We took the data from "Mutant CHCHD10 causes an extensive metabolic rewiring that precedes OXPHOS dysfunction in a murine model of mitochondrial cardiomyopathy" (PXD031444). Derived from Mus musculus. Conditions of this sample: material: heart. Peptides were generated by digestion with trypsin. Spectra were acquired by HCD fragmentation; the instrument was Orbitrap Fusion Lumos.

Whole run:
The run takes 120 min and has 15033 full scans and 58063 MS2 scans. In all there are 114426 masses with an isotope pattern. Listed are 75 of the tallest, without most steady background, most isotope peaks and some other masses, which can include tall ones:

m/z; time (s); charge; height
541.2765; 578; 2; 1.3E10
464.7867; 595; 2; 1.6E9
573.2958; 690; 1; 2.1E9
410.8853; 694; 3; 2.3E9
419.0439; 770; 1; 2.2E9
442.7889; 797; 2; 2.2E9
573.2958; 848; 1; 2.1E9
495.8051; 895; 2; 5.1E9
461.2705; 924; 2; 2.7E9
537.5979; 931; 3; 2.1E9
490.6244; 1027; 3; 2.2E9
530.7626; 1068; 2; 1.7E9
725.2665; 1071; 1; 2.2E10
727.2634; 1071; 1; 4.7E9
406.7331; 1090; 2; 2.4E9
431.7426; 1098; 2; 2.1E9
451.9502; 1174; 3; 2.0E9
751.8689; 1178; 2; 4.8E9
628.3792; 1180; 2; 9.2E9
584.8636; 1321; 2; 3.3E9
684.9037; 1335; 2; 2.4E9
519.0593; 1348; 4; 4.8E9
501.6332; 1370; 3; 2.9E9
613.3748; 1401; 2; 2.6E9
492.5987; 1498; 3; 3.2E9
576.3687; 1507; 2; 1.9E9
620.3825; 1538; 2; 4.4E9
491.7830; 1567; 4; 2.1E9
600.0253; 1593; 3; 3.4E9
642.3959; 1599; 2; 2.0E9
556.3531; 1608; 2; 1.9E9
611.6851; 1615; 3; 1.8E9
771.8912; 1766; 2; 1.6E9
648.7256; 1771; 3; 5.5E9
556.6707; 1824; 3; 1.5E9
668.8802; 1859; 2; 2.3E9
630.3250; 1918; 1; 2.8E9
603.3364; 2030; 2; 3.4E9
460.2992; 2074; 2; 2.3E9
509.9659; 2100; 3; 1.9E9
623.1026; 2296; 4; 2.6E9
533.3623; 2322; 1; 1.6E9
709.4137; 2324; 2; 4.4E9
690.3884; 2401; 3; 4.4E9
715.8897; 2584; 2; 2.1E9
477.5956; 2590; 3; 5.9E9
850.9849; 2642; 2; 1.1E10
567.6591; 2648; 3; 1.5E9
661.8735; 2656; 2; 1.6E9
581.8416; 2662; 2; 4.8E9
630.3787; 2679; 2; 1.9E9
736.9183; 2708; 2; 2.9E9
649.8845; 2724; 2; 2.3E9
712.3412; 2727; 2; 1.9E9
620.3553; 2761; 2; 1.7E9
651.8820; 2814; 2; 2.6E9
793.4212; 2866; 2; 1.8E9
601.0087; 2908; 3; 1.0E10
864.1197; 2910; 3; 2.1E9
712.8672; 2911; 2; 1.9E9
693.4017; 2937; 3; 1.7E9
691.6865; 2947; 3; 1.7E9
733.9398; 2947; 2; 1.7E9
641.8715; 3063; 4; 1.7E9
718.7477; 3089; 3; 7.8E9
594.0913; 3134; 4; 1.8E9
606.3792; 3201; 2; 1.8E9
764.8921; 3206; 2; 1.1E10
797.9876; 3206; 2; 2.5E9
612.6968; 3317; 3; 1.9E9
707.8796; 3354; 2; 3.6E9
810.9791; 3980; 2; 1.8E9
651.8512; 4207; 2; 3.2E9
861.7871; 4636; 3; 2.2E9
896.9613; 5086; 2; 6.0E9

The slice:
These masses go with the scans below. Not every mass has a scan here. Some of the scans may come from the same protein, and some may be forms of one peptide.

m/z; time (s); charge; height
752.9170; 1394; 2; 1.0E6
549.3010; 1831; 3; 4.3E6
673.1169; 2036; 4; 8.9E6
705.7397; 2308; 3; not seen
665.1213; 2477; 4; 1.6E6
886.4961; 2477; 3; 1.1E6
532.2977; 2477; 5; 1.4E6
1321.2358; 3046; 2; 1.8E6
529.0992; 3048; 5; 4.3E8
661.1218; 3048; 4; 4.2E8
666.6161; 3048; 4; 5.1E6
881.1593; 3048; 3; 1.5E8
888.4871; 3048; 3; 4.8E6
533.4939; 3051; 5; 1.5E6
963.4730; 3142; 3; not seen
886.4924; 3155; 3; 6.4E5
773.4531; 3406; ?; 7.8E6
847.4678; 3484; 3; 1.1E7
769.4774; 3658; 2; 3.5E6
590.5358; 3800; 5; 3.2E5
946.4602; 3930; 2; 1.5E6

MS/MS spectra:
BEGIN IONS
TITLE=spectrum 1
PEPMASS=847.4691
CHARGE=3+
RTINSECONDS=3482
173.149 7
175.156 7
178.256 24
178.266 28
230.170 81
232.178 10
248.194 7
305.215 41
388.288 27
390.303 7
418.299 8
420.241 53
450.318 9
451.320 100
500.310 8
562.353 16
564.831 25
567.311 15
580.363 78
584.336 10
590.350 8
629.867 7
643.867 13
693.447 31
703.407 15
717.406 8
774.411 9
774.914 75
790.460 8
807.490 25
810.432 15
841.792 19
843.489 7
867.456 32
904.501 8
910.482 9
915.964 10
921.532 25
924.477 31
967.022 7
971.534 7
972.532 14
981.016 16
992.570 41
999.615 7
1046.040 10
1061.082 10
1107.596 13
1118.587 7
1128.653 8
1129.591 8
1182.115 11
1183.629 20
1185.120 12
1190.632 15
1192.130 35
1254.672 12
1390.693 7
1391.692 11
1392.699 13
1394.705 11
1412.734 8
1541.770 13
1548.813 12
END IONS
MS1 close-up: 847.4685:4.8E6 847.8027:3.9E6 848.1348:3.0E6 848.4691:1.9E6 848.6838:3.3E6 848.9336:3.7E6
Likeliest peptide: [TMTpro]-DFK[TMTpro]EGTFDANNLEK[TMTpro] (confidence 0.99)
From: Large ribosomal subunit protein mL41 (Mrpl41, Q9CQN7)
Identified fragments:
305.215,intact tag
420.241,b1+
451.320,y1+
500.310,b3++
562.353,y2-H2O+
564.831,b4++
567.311,b2+
580.363,y2+
584.336,b5-H2O++
643.867,b6++
693.447,y3+
717.406,b7++
774.914,b8++
790.460,y4-NH3+
807.490,y4+
810.432,b9++
841.792,prec-NH3+++
867.456,b10++
904.501,y5-NH3+
915.964,b11-NH3++
921.532,y5+
924.477,b11++
981.016,b12++
992.570,y6+
999.615,b3+
1061.082,y13++
1107.596,y7+
1128.653,b4+
1254.672,y8+
1412.734,y10+
1541.770,y11+
1548.813,b8+

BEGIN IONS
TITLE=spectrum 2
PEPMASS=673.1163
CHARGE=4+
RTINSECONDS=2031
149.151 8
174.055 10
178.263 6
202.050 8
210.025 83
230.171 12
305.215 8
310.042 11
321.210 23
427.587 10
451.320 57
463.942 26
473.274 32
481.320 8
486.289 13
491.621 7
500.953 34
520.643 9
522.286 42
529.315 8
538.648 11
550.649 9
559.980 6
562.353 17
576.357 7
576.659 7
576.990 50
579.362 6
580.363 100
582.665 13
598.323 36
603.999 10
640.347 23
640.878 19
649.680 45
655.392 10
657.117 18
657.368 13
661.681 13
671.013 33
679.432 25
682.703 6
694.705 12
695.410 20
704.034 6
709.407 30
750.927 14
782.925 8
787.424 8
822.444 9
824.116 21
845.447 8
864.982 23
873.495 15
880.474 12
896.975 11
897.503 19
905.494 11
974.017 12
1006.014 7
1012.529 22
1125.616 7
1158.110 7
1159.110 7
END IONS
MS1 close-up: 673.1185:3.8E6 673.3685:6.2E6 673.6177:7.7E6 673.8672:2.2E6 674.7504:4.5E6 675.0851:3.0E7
Likeliest peptide: [TMTpro]-RK[TMTpro]EEEHM[Oxidation]IDW[Dioxidation]VEK[TMTpro] (confidence 0.90)
From: ATP synthase peripheral stalk subunit b, mitochondrial (Atp5pb, Q9CQQ7)
Identified fragments:
305.215,intact tag
427.587,b5+++
451.320,y1+
473.274,b6+++
522.286,b7+++
559.980,b8+++
562.353,y2-H2O+
576.357,b4++
580.363,y2+
598.323,b9+++
640.878,b5++
657.117,prec-CH4SO++++
657.368,prec-CH4SO++++ isotope
671.013,b10+++
679.432,y3+
704.034,b11+++
709.407,b6++
782.925,b7++
880.474,y4-NH3+
896.975,b9++
897.503,y4+
1006.014,b10++
1012.529,y5+
1125.616,y6+

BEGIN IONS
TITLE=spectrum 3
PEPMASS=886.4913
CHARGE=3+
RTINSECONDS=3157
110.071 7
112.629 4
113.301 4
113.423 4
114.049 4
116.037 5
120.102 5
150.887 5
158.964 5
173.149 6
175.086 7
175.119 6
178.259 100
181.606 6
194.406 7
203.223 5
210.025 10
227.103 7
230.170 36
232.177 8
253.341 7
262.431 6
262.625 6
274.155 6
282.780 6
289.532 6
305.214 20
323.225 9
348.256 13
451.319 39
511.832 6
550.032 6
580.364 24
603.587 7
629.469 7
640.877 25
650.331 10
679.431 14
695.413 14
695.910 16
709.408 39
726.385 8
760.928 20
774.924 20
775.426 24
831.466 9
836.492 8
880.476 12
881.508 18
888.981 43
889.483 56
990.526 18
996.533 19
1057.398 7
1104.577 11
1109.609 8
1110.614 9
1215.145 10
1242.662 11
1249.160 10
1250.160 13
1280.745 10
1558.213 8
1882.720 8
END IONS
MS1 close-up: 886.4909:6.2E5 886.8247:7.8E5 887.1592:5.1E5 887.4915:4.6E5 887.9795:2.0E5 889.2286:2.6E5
Against scan 2, this peptide measures about 31.98 Da lighter. The peaks in common include that scan's b5++, b6++, y1+, y2+ and y3+.
Likeliest peptide: [TMTpro]-RK[TMTpro]EEEHMIDW[Oxidation]VEK[TMTpro] (confidence 0.75)
From: ATP synthase peripheral stalk subunit b, mitochondrial (Atp5pb, Q9CQQ7), if the peptide is right
Identified fragments:
110.071,Imm-H
305.214,intact tag
451.319,y1+
511.832,b3++
580.364,y2+
640.877,b5++
679.431,y3+
709.408,b6++
774.924,b7++
775.426,b7++ isotope
831.466,b8++
880.476,prec-H2O+++
881.508,y4+
888.981,b9++
889.483,b9++ isotope
996.533,y5+
1109.609,y6+
1110.614,y6+ isotope
1280.745,b5+

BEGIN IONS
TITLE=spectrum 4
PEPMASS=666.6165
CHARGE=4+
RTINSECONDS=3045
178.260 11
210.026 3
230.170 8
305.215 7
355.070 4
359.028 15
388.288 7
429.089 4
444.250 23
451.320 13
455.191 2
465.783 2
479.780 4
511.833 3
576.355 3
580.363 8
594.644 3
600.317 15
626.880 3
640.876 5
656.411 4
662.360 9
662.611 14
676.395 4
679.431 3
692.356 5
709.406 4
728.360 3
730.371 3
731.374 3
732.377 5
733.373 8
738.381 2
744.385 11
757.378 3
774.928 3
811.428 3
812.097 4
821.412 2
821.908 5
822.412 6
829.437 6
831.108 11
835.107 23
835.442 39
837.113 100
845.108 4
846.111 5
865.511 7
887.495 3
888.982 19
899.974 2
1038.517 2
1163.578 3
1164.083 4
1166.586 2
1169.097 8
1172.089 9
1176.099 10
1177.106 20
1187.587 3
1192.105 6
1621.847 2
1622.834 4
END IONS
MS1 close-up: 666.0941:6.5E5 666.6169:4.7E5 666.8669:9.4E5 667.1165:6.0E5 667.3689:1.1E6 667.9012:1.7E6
Compared with scan 2, this peptide measures about 26.00 Da lighter. The peaks in common include scan 2's b4++, b5++, b6++, y1+, y2+ and y3+.
Likeliest peptide: [TMTpro]-RK[TMTpro]EEEHMIDWVEK[TMTpro] with a sodium ion in place of a proton (+21.982 Da); the site is not settled (confidence 0.90)
From: ATP synthase peripheral stalk subunit b, mitochondrial (Atp5pb, Q9CQQ7)
Identified fragments:
305.215,intact tag
451.320,y1+
511.833,b3++
576.355,b4++
580.363,y2+
600.317,b9+++
640.876,b5++
662.360,prec-NH3++++
662.611,prec-NH3++++ isotope
679.431,y3+
692.356,y8++
709.406,b6++
738.381,b12+++
774.928,b7++
865.511,y4+
899.974,b9++

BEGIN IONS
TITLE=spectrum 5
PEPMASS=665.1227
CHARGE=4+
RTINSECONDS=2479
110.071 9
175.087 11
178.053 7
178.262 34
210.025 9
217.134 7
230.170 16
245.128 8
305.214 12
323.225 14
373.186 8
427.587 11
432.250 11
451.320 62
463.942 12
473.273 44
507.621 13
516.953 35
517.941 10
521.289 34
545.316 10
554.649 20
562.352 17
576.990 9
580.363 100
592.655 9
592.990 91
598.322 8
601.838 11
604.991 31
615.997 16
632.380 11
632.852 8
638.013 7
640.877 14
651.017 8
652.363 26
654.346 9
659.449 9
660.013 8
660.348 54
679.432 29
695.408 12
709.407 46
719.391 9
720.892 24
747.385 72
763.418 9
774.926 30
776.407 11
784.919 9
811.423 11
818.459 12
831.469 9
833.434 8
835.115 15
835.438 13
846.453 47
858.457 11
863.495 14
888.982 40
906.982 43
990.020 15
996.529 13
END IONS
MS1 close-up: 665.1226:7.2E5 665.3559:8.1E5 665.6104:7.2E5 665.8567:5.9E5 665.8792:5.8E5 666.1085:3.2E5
Relative to scan 2, the neutral mass is about 31.97 Da lighter. Recurring here: scan 2's b5++, b5+++, b6++, b6+++, y1+, y2+ and y3+. Shifted by that mass, divided by the ion's charge: that scan's b10++ to 990.020, b10+++ to 660.348.
Likeliest peptide: [TMTpro]-RK[TMTpro]EEEHMIDW[Oxidation]VEK[TMTpro] (confidence 0.90)
From: ATP synthase peripheral stalk subunit b, mitochondrial (Atp5pb, Q9CQQ7)
Identified fragments:
110.071,Imm-H
305.214,intact tag
427.587,b5+++
432.250,y4-H2O++
451.320,y1+
473.273,b6+++
516.953,b7+++
554.649,b8+++
562.352,y2-H2O+
580.363,y2+
592.990,b9+++
640.877,b5++
660.348,b10+++
679.432,y3+
709.407,b6++
774.926,b7++
831.469,b8++
863.495,y4-H2O+
888.982,b9++
990.020,b10++
996.529,y5+

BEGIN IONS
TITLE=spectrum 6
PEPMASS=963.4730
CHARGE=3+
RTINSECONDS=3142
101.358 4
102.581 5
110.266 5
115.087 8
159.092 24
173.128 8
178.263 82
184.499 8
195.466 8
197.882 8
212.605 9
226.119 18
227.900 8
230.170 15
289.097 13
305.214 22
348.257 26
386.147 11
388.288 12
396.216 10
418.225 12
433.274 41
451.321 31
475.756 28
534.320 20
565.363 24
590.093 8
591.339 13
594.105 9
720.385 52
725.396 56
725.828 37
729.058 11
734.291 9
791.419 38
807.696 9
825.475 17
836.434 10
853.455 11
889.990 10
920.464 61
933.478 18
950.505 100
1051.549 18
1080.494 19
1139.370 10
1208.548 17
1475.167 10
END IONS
Likeliest peptide: [TMTpro]-QTGEAEC[Carbamidomethyl]QANGWSLTPQC[Carbamidomethyl]NK[TMTpro] via the M+1 peak (confidence 0.98)
From: Coagulation factor XIII B chain (F13b, Q07968)
Identified fragments:
159.092,Imm-W
226.119,int PQ
289.097,int C[Carbamidomethyl]Q
305.214,intact tag
386.147,int PQC[Carbamidomethyl]
433.274,b1+
451.321,y1+
475.756,y5++
534.320,b2+
565.363,y2+
591.339,b3+
720.385,b4+
725.396,y3+
791.419,b5+
853.455,y4+
920.464,b6+
933.478,y5-NH3+
950.505,y5+
1051.549,y6+
1080.494,b7+
1208.548,b8+

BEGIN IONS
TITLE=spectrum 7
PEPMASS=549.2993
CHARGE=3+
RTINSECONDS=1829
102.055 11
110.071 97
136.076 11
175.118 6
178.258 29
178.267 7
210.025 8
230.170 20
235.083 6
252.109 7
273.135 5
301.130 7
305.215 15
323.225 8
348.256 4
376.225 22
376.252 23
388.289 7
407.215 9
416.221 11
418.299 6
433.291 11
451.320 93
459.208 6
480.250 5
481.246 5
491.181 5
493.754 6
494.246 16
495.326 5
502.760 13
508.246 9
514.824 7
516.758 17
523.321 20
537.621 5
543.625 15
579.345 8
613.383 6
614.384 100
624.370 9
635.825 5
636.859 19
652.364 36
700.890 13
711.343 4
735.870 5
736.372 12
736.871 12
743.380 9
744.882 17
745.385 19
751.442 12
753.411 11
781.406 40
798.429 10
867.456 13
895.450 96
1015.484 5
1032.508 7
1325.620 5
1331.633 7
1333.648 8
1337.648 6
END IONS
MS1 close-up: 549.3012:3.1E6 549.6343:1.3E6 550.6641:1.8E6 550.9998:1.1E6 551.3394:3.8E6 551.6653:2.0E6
Likeliest peptide: [TMTpro]-AFEENHYK[TMTpro] (confidence 0.99)
From: Metalloreductase STEAP3 (Steap3, Q8CI59)
Identified fragments:
102.055,Imm-E
110.071,Imm-H
136.076,Imm-Y
252.109,int NH
273.135,int HY-CO
301.130,int HY
305.215,intact tag
348.256,a1+
376.225,y3++
376.252,b1+
451.320,y1+
495.326,a2+
508.246,b6-NH3++
516.758,b6++
523.321,b2+
543.625,prec-NH3+++
614.384,y2+
624.370,a3+
635.825,y7++
652.364,b3+
751.442,y3+
753.411,a4+
781.406,b4+
867.456,a5+
895.450,b5+
1015.484,b6-NH3+
1032.508,b6+

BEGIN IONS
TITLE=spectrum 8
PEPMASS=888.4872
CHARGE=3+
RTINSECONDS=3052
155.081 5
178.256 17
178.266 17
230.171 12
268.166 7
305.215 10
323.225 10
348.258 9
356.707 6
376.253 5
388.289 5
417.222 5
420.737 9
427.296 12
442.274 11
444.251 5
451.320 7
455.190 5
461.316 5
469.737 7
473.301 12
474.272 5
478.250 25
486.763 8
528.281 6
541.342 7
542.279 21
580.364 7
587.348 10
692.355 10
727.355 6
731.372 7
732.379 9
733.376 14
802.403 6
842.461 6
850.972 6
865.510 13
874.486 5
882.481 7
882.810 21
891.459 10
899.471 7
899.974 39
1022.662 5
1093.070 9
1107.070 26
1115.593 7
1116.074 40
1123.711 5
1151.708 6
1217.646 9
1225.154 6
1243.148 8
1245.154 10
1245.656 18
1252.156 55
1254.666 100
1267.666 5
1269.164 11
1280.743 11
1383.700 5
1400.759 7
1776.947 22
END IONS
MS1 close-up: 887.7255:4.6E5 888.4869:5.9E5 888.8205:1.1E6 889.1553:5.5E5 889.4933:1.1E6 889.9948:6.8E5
Same neutral mass as scan 4, at another charge and at about the same time. Shared peaks include that scan's b9++, y1+, y2+, y4+ and y8++.
Likeliest peptide: [TMTpro]-RK[TMTpro]EEEHMIDWVEK[TMTpro] with a sodium ion in place of a proton (+21.982 Da); the site is not settled (confidence 0.90)
From: ATP synthase peripheral stalk subunit b, mitochondrial (Atp5pb, Q9CQQ7)
Identified fragments:
305.215,intact tag
451.320,y1+
461.316,b1+
580.364,y2+
692.355,y8++
865.510,y4+
882.481,prec-H2O+++
882.810,prec-NH3+++
891.459,b9-NH3++
899.974,b9++
1022.662,b3+
1093.070,y12-H2O++
1107.070,b12++
1123.711,a4+
1151.708,b4+
1280.743,b5+
1383.700,y8+

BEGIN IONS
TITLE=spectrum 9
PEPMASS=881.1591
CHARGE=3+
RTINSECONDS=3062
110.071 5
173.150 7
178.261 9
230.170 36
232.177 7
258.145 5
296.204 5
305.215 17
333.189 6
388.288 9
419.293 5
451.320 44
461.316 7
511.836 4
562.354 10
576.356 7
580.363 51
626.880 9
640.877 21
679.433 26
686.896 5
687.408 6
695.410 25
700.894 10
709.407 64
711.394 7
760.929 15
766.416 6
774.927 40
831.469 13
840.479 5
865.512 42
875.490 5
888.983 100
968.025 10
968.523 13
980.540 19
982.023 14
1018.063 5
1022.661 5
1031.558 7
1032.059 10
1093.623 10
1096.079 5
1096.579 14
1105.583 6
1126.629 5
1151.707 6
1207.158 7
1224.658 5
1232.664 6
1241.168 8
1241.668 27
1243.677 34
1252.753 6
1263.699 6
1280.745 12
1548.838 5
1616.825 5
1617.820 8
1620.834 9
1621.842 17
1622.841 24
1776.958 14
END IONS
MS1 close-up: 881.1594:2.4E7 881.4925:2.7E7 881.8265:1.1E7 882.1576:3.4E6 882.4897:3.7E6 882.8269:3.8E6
Relative to scan 5, this peptide measures about 16.01 Da lighter. The peaks in common include scan 5's b5++, b6++, b7++, b8++, b9++, y1+, y2+ and y3+. Moved by the same mass, divided by the ion's charge: scan 5's b10++ to 982.023, y5+ to 980.540.
Likeliest peptide: [TMTpro]-RK[TMTpro]EEEHMIDWVEK[TMTpro] (confidence 0.99)
From: ATP synthase peripheral stalk subunit b, mitochondrial (Atp5pb, Q9CQQ7)
Identified fragments:
110.071,Imm-H
305.215,intact tag
451.320,y1+
461.316,b1+
511.836,b3++
562.354,y2-H2O+
576.356,b4++
580.363,y2+
640.877,b5++
679.433,y3+
700.894,b6-NH3++
709.407,b6++
766.416,b7-NH3++
774.927,b7++
831.469,b8++
865.512,y4+
875.490,prec-NH3+++
888.983,b9++
980.540,y5+
982.023,b10++
1022.661,b3+
1031.558,b11++
1032.059,b11++ isotope
1093.623,y6+
1096.079,b12++
1096.579,b12++ isotope
1151.707,b4+
1224.658,y7+
1252.753,a5+
1280.745,b5+
1548.838,b7+
1776.958,b9+

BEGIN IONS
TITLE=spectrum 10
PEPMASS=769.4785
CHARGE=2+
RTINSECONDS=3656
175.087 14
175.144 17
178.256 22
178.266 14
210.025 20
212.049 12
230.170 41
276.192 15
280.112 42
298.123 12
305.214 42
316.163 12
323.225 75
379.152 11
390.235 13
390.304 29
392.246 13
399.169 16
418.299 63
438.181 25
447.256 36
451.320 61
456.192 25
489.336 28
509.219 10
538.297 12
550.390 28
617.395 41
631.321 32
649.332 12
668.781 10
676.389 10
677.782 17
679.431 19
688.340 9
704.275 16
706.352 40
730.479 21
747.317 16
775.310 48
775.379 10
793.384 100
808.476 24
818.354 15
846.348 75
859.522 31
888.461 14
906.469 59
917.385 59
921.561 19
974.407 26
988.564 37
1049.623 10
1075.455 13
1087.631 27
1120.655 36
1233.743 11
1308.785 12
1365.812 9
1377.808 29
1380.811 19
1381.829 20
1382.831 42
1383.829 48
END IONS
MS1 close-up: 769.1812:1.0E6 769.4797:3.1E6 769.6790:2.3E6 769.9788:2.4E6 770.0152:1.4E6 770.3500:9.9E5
Likeliest peptide: [TMTpro]-IAQLEEVK[TMTpro] (confidence 0.99)
From: ATP synthase peripheral stalk subunit b, mitochondrial (Atp5pb, Q9CQQ7)
Identified fragments:
305.214,intact tag
390.304,a1+
418.299,b1+
451.320,y1+
489.336,b2+
550.390,y2+
617.395,b3+
679.431,y3+
730.479,b4+
808.476,y4+
859.522,b5+
921.561,y5+
988.564,b6+
1049.623,y6+
1087.631,b7+
1120.655,y7+

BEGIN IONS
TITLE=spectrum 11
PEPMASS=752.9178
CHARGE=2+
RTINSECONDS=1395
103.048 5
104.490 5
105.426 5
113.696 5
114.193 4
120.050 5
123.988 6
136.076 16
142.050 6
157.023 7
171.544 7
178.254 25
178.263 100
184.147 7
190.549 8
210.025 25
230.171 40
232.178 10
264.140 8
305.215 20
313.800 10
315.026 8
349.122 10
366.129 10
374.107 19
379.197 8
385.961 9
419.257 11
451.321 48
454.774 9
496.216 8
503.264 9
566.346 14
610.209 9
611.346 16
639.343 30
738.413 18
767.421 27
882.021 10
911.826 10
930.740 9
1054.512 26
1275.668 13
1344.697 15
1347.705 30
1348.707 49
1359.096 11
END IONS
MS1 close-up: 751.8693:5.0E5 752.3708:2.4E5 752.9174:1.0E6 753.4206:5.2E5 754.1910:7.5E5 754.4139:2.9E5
Likeliest peptide: [TMTpro]-NGYVSNDK[TMTpro] (confidence 0.95)
From: Coagulation factor XIII B chain (F13b, Q07968)
Identified fragments:
136.076,Imm-Y
305.215,intact tag
419.257,b1+
451.321,y1+
566.346,y2+
611.346,a3+
639.343,b3+
738.413,b4+
767.421,y4+
1054.512,b7+

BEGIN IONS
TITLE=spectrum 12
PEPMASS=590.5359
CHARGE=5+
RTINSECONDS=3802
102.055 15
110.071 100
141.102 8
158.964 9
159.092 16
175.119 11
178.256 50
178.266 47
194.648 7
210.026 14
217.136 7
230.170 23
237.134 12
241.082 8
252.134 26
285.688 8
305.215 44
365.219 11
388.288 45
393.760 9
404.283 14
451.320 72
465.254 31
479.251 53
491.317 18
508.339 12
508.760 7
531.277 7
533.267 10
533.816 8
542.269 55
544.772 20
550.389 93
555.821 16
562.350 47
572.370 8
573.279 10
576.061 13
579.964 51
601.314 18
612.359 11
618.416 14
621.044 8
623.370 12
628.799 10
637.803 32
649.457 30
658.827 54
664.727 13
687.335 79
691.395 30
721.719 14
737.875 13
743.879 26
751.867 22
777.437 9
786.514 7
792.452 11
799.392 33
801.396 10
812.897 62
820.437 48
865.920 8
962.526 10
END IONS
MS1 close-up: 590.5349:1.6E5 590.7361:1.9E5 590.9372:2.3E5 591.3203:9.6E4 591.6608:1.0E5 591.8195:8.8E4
Likeliest peptide: K[TMTpro]EEEHMIDWVEK[TMTpro]HVVK[TMTpro] (confidence 0.75); [TMTpro]-KEEEHMIDWVEK[TMTpro]HVVK[TMTpro] (confidence 0.20)
From: ATP synthase peripheral stalk subunit b, mitochondrial (Atp5pb, Q9CQQ7)
Identified fragments (best match):
102.055,Imm-E
110.071,Imm-H
159.092,Imm-W
237.134,int HV
305.215,intact tag
393.760,y4++
451.320,y1+
479.251,b5++
544.772,b6++
550.389,y2+
562.350,b2+
601.314,b7++
621.044,y10+++
649.457,y3+
658.827,b8++
664.727,y11+++
691.395,b3+
721.719,b12+++
751.867,b9++
786.514,y4+
801.396,b10++
820.437,b4+
865.920,b11++

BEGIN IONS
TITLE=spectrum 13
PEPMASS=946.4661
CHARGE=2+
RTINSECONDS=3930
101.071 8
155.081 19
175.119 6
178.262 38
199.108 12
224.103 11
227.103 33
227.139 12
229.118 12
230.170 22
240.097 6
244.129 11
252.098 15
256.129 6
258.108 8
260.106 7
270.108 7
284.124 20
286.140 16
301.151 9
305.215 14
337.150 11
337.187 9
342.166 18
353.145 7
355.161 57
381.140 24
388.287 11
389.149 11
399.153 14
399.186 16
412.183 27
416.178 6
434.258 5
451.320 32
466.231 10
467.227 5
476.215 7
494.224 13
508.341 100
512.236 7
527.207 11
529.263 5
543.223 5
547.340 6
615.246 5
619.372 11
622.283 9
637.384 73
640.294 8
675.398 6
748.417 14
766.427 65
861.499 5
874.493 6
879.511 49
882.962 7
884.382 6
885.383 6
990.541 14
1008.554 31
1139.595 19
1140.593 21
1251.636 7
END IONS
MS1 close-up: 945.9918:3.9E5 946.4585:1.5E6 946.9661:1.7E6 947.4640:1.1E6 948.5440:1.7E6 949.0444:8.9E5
Likeliest peptide: [Acetyl]-ALDGPEQMELEEGK[TMTpro] (confidence 0.99)
From: 26S proteasome regulatory subunit 8 (Psmc5, P62196)
Identified fragments:
101.071,Imm-Q
155.081,int GP
199.108,int PE-CO
227.103,int PE
227.139,b2+
229.118,int LD
240.097,int EQ-H2O
258.108,int EQ
260.106,int QM
270.108,int DGP
284.124,int GPE
286.140,int LDG
305.215,intact tag
337.150,int PEQ-H2O
342.166,b3+
355.161,int PEQ
389.149,int EQM
399.153,int DGPE
399.186,b4+
412.183,int GPEQ
451.320,y1+
508.341,y2+
615.246,int PEQME
619.372,y3-H2O+
637.384,y3+
748.417,y4-H2O+
766.427,y4+
861.499,y5-H2O+
879.511,y5+
884.382,b8+
990.541,y6-H2O+
1008.554,y6+
1139.595,y7+
1140.593,y7+ isotope

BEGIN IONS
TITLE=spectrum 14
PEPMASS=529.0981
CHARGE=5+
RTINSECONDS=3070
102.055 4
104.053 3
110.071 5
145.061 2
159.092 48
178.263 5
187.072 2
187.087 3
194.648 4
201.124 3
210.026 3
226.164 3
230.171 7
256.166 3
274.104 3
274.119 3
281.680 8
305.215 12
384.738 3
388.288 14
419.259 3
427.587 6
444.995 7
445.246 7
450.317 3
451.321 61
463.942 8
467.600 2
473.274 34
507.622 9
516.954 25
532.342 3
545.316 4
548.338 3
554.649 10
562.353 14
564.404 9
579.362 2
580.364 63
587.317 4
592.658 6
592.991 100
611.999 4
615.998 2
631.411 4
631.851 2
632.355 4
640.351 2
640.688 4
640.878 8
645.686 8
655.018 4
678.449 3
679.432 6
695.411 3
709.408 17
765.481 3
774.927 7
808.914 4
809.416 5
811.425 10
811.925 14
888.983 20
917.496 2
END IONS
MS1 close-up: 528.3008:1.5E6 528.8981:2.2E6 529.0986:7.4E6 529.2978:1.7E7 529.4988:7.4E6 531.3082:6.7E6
Same neutral mass as scan 9, in a different charge state and at about the same time. The peaks in common include that scan's b5++, b6++, b7++, b9++, y1+, y2+ and y3+.
Likeliest peptide: [TMTpro]-RK[TMTpro]EEEHMIDWVEK[TMTpro] (confidence 0.99)
From: ATP synthase peripheral stalk subunit b, mitochondrial (Atp5pb, Q9CQQ7)
Identified fragments:
102.055,Imm-E
104.053,Imm-M
110.071,Imm-H
159.092,Imm-W
226.164,y1++
281.680,y2-H2O++
305.215,intact tag
427.587,b5+++
451.321,y1+
473.274,b6+++
516.954,b7+++
554.649,b8+++
562.353,y2-H2O+
580.364,y2+
592.991,b9+++
640.878,b5++
655.018,b10+++
679.432,y3+
709.408,b6++
774.927,b7++
888.983,b9++

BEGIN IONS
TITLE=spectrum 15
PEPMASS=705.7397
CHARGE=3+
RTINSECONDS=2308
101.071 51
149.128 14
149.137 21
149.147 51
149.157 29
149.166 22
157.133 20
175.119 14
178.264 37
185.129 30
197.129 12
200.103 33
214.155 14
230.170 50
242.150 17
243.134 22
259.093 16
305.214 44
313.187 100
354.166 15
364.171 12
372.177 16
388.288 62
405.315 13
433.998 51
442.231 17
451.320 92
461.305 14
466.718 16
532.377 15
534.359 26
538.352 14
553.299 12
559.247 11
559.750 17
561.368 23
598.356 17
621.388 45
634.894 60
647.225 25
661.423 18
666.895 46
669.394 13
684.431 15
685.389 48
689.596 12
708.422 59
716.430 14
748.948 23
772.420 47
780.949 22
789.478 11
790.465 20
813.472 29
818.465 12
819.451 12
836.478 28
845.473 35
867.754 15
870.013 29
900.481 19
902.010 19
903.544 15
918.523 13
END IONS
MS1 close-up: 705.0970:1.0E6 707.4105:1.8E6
Likeliest peptide: IAQLEEVK[TMTpro]QSSM[Oxidation]K[TMTpro] (confidence 0.99)
From: ATP synthase peripheral stalk subunit b, mitochondrial (Atp5pb, Q9CQQ7)
Identified fragments:
101.071,Imm-Q
157.133,a2+
185.129,b2+
305.214,intact tag
313.187,b3+
354.166,int LEE-H2O
372.177,int LEE
442.231,y5-NH3++
451.320,y1+
534.359,y2-CH4SO+
598.356,y2+
621.388,y3-CH4SO+
634.894,y6-CH4SO++
661.423,int EVK[TMTpro]
666.895,y6++
684.431,y7-CH4SO++
685.389,y3+
708.422,y4-CH4SO+
716.430,y7++
748.948,y8-CH4SO++
772.420,y4+
780.949,y8++
789.478,int EVK[TMTpro]Q
790.465,int EEVK[TMTpro]
813.472,y9-CH4SO++
836.478,y5-CH4SO+
845.473,y9++
870.013,y10-CH4SO++
900.481,y5+
902.010,y10++

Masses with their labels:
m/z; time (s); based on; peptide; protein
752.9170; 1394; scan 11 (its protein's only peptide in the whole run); [TMTpro]-NGYVSNDK[TMTpro]; F13b (rests on one peptide)
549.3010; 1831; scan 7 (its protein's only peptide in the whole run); [TMTpro]-AFEENHYK[TMTpro]; Steap3 (rests on one peptide)
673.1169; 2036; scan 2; [TMTpro]-RK[TMTpro]EEEHM[Oxidation]IDW[Dioxidation]VEK[TMTpro]; Atp5pb
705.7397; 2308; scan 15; IAQLEEVK[TMTpro]QSSM[Oxidation]K[TMTpro]; Atp5pb
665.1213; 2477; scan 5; [TMTpro]-RK[TMTpro]EEEHMIDW[Oxidation]VEK[TMTpro]; Atp5pb
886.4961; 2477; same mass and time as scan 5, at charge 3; [TMTpro]-RK[TMTpro]EEEHMIDW[Oxidation]VEK[TMTpro]; Atp5pb
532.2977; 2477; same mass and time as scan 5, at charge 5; [TMTpro]-RK[TMTpro]EEEHMIDW[Oxidation]VEK[TMTpro]; Atp5pb
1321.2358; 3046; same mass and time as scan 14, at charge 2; [TMTpro]-RK[TMTpro]EEEHMIDWVEK[TMTpro]; Atp5pb
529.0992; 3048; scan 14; [TMTpro]-RK[TMTpro]EEEHMIDWVEK[TMTpro]; Atp5pb
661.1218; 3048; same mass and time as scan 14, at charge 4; [TMTpro]-RK[TMTpro]EEEHMIDWVEK[TMTpro]; Atp5pb
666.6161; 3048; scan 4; [TMTpro]-RK[TMTpro]EEEHMIDWVEK[TMTpro], carrying a sodium ion in place of a proton (+21.982 Da) at an undetermined site; Atp5pb
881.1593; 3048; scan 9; [TMTpro]-RK[TMTpro]EEEHMIDWVEK[TMTpro]; Atp5pb
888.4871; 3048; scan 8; [TMTpro]-RK[TMTpro]EEEHMIDWVEK[TMTpro] and a sodium ion in place of a proton (+21.982 Da), position not fixed by the fragments; Atp5pb
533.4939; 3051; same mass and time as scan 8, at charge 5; [TMTpro]-RK[TMTpro]EEEHMIDWVEK[TMTpro], carrying a sodium ion in place of a proton (+21.982 Da) at an undetermined site; Atp5pb
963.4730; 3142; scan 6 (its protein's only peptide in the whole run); [TMTpro]-QTGEAEC[Carbamidomethyl]QANGWSLTPQC[Carbamidomethyl]NK[TMTpro] via the M+1 peak; F13b (rests on one peptide)
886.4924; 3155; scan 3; [TMTpro]-RK[TMTpro]EEEHMIDW[Oxidation]VEK[TMTpro] (uncertain); Atp5pb, if the peptide is right
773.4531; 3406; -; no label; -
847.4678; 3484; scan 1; [TMTpro]-DFK[TMTpro]EGTFDANNLEK[TMTpro]; Mrpl41
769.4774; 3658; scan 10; [TMTpro]-IAQLEEVK[TMTpro]; Atp5pb
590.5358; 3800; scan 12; K[TMTpro]EEEHMIDWVEK[TMTpro]HVVK[TMTpro] (site uncertain); Atp5pb
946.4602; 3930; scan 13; [Acetyl]-ALDGPEQMELEEGK[TMTpro]; Psmc5

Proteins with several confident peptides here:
- Scans 2, 4, 5, 8, 9, 10, 12, 14 and 15: 4 peptides of ATP synthase peripheral stalk subunit b, mitochondrial (Atp5pb, Q9CQQ7). These scans cover residues 132-144 and 209-225 of its 256 residues. Scan 3 may belong here too.
- Scans 6 and 11: 2 peptides of Coagulation factor XIII B chain (F13b, Q07968). These scans cover residues 99-106 and 192-211 of its 669 residues.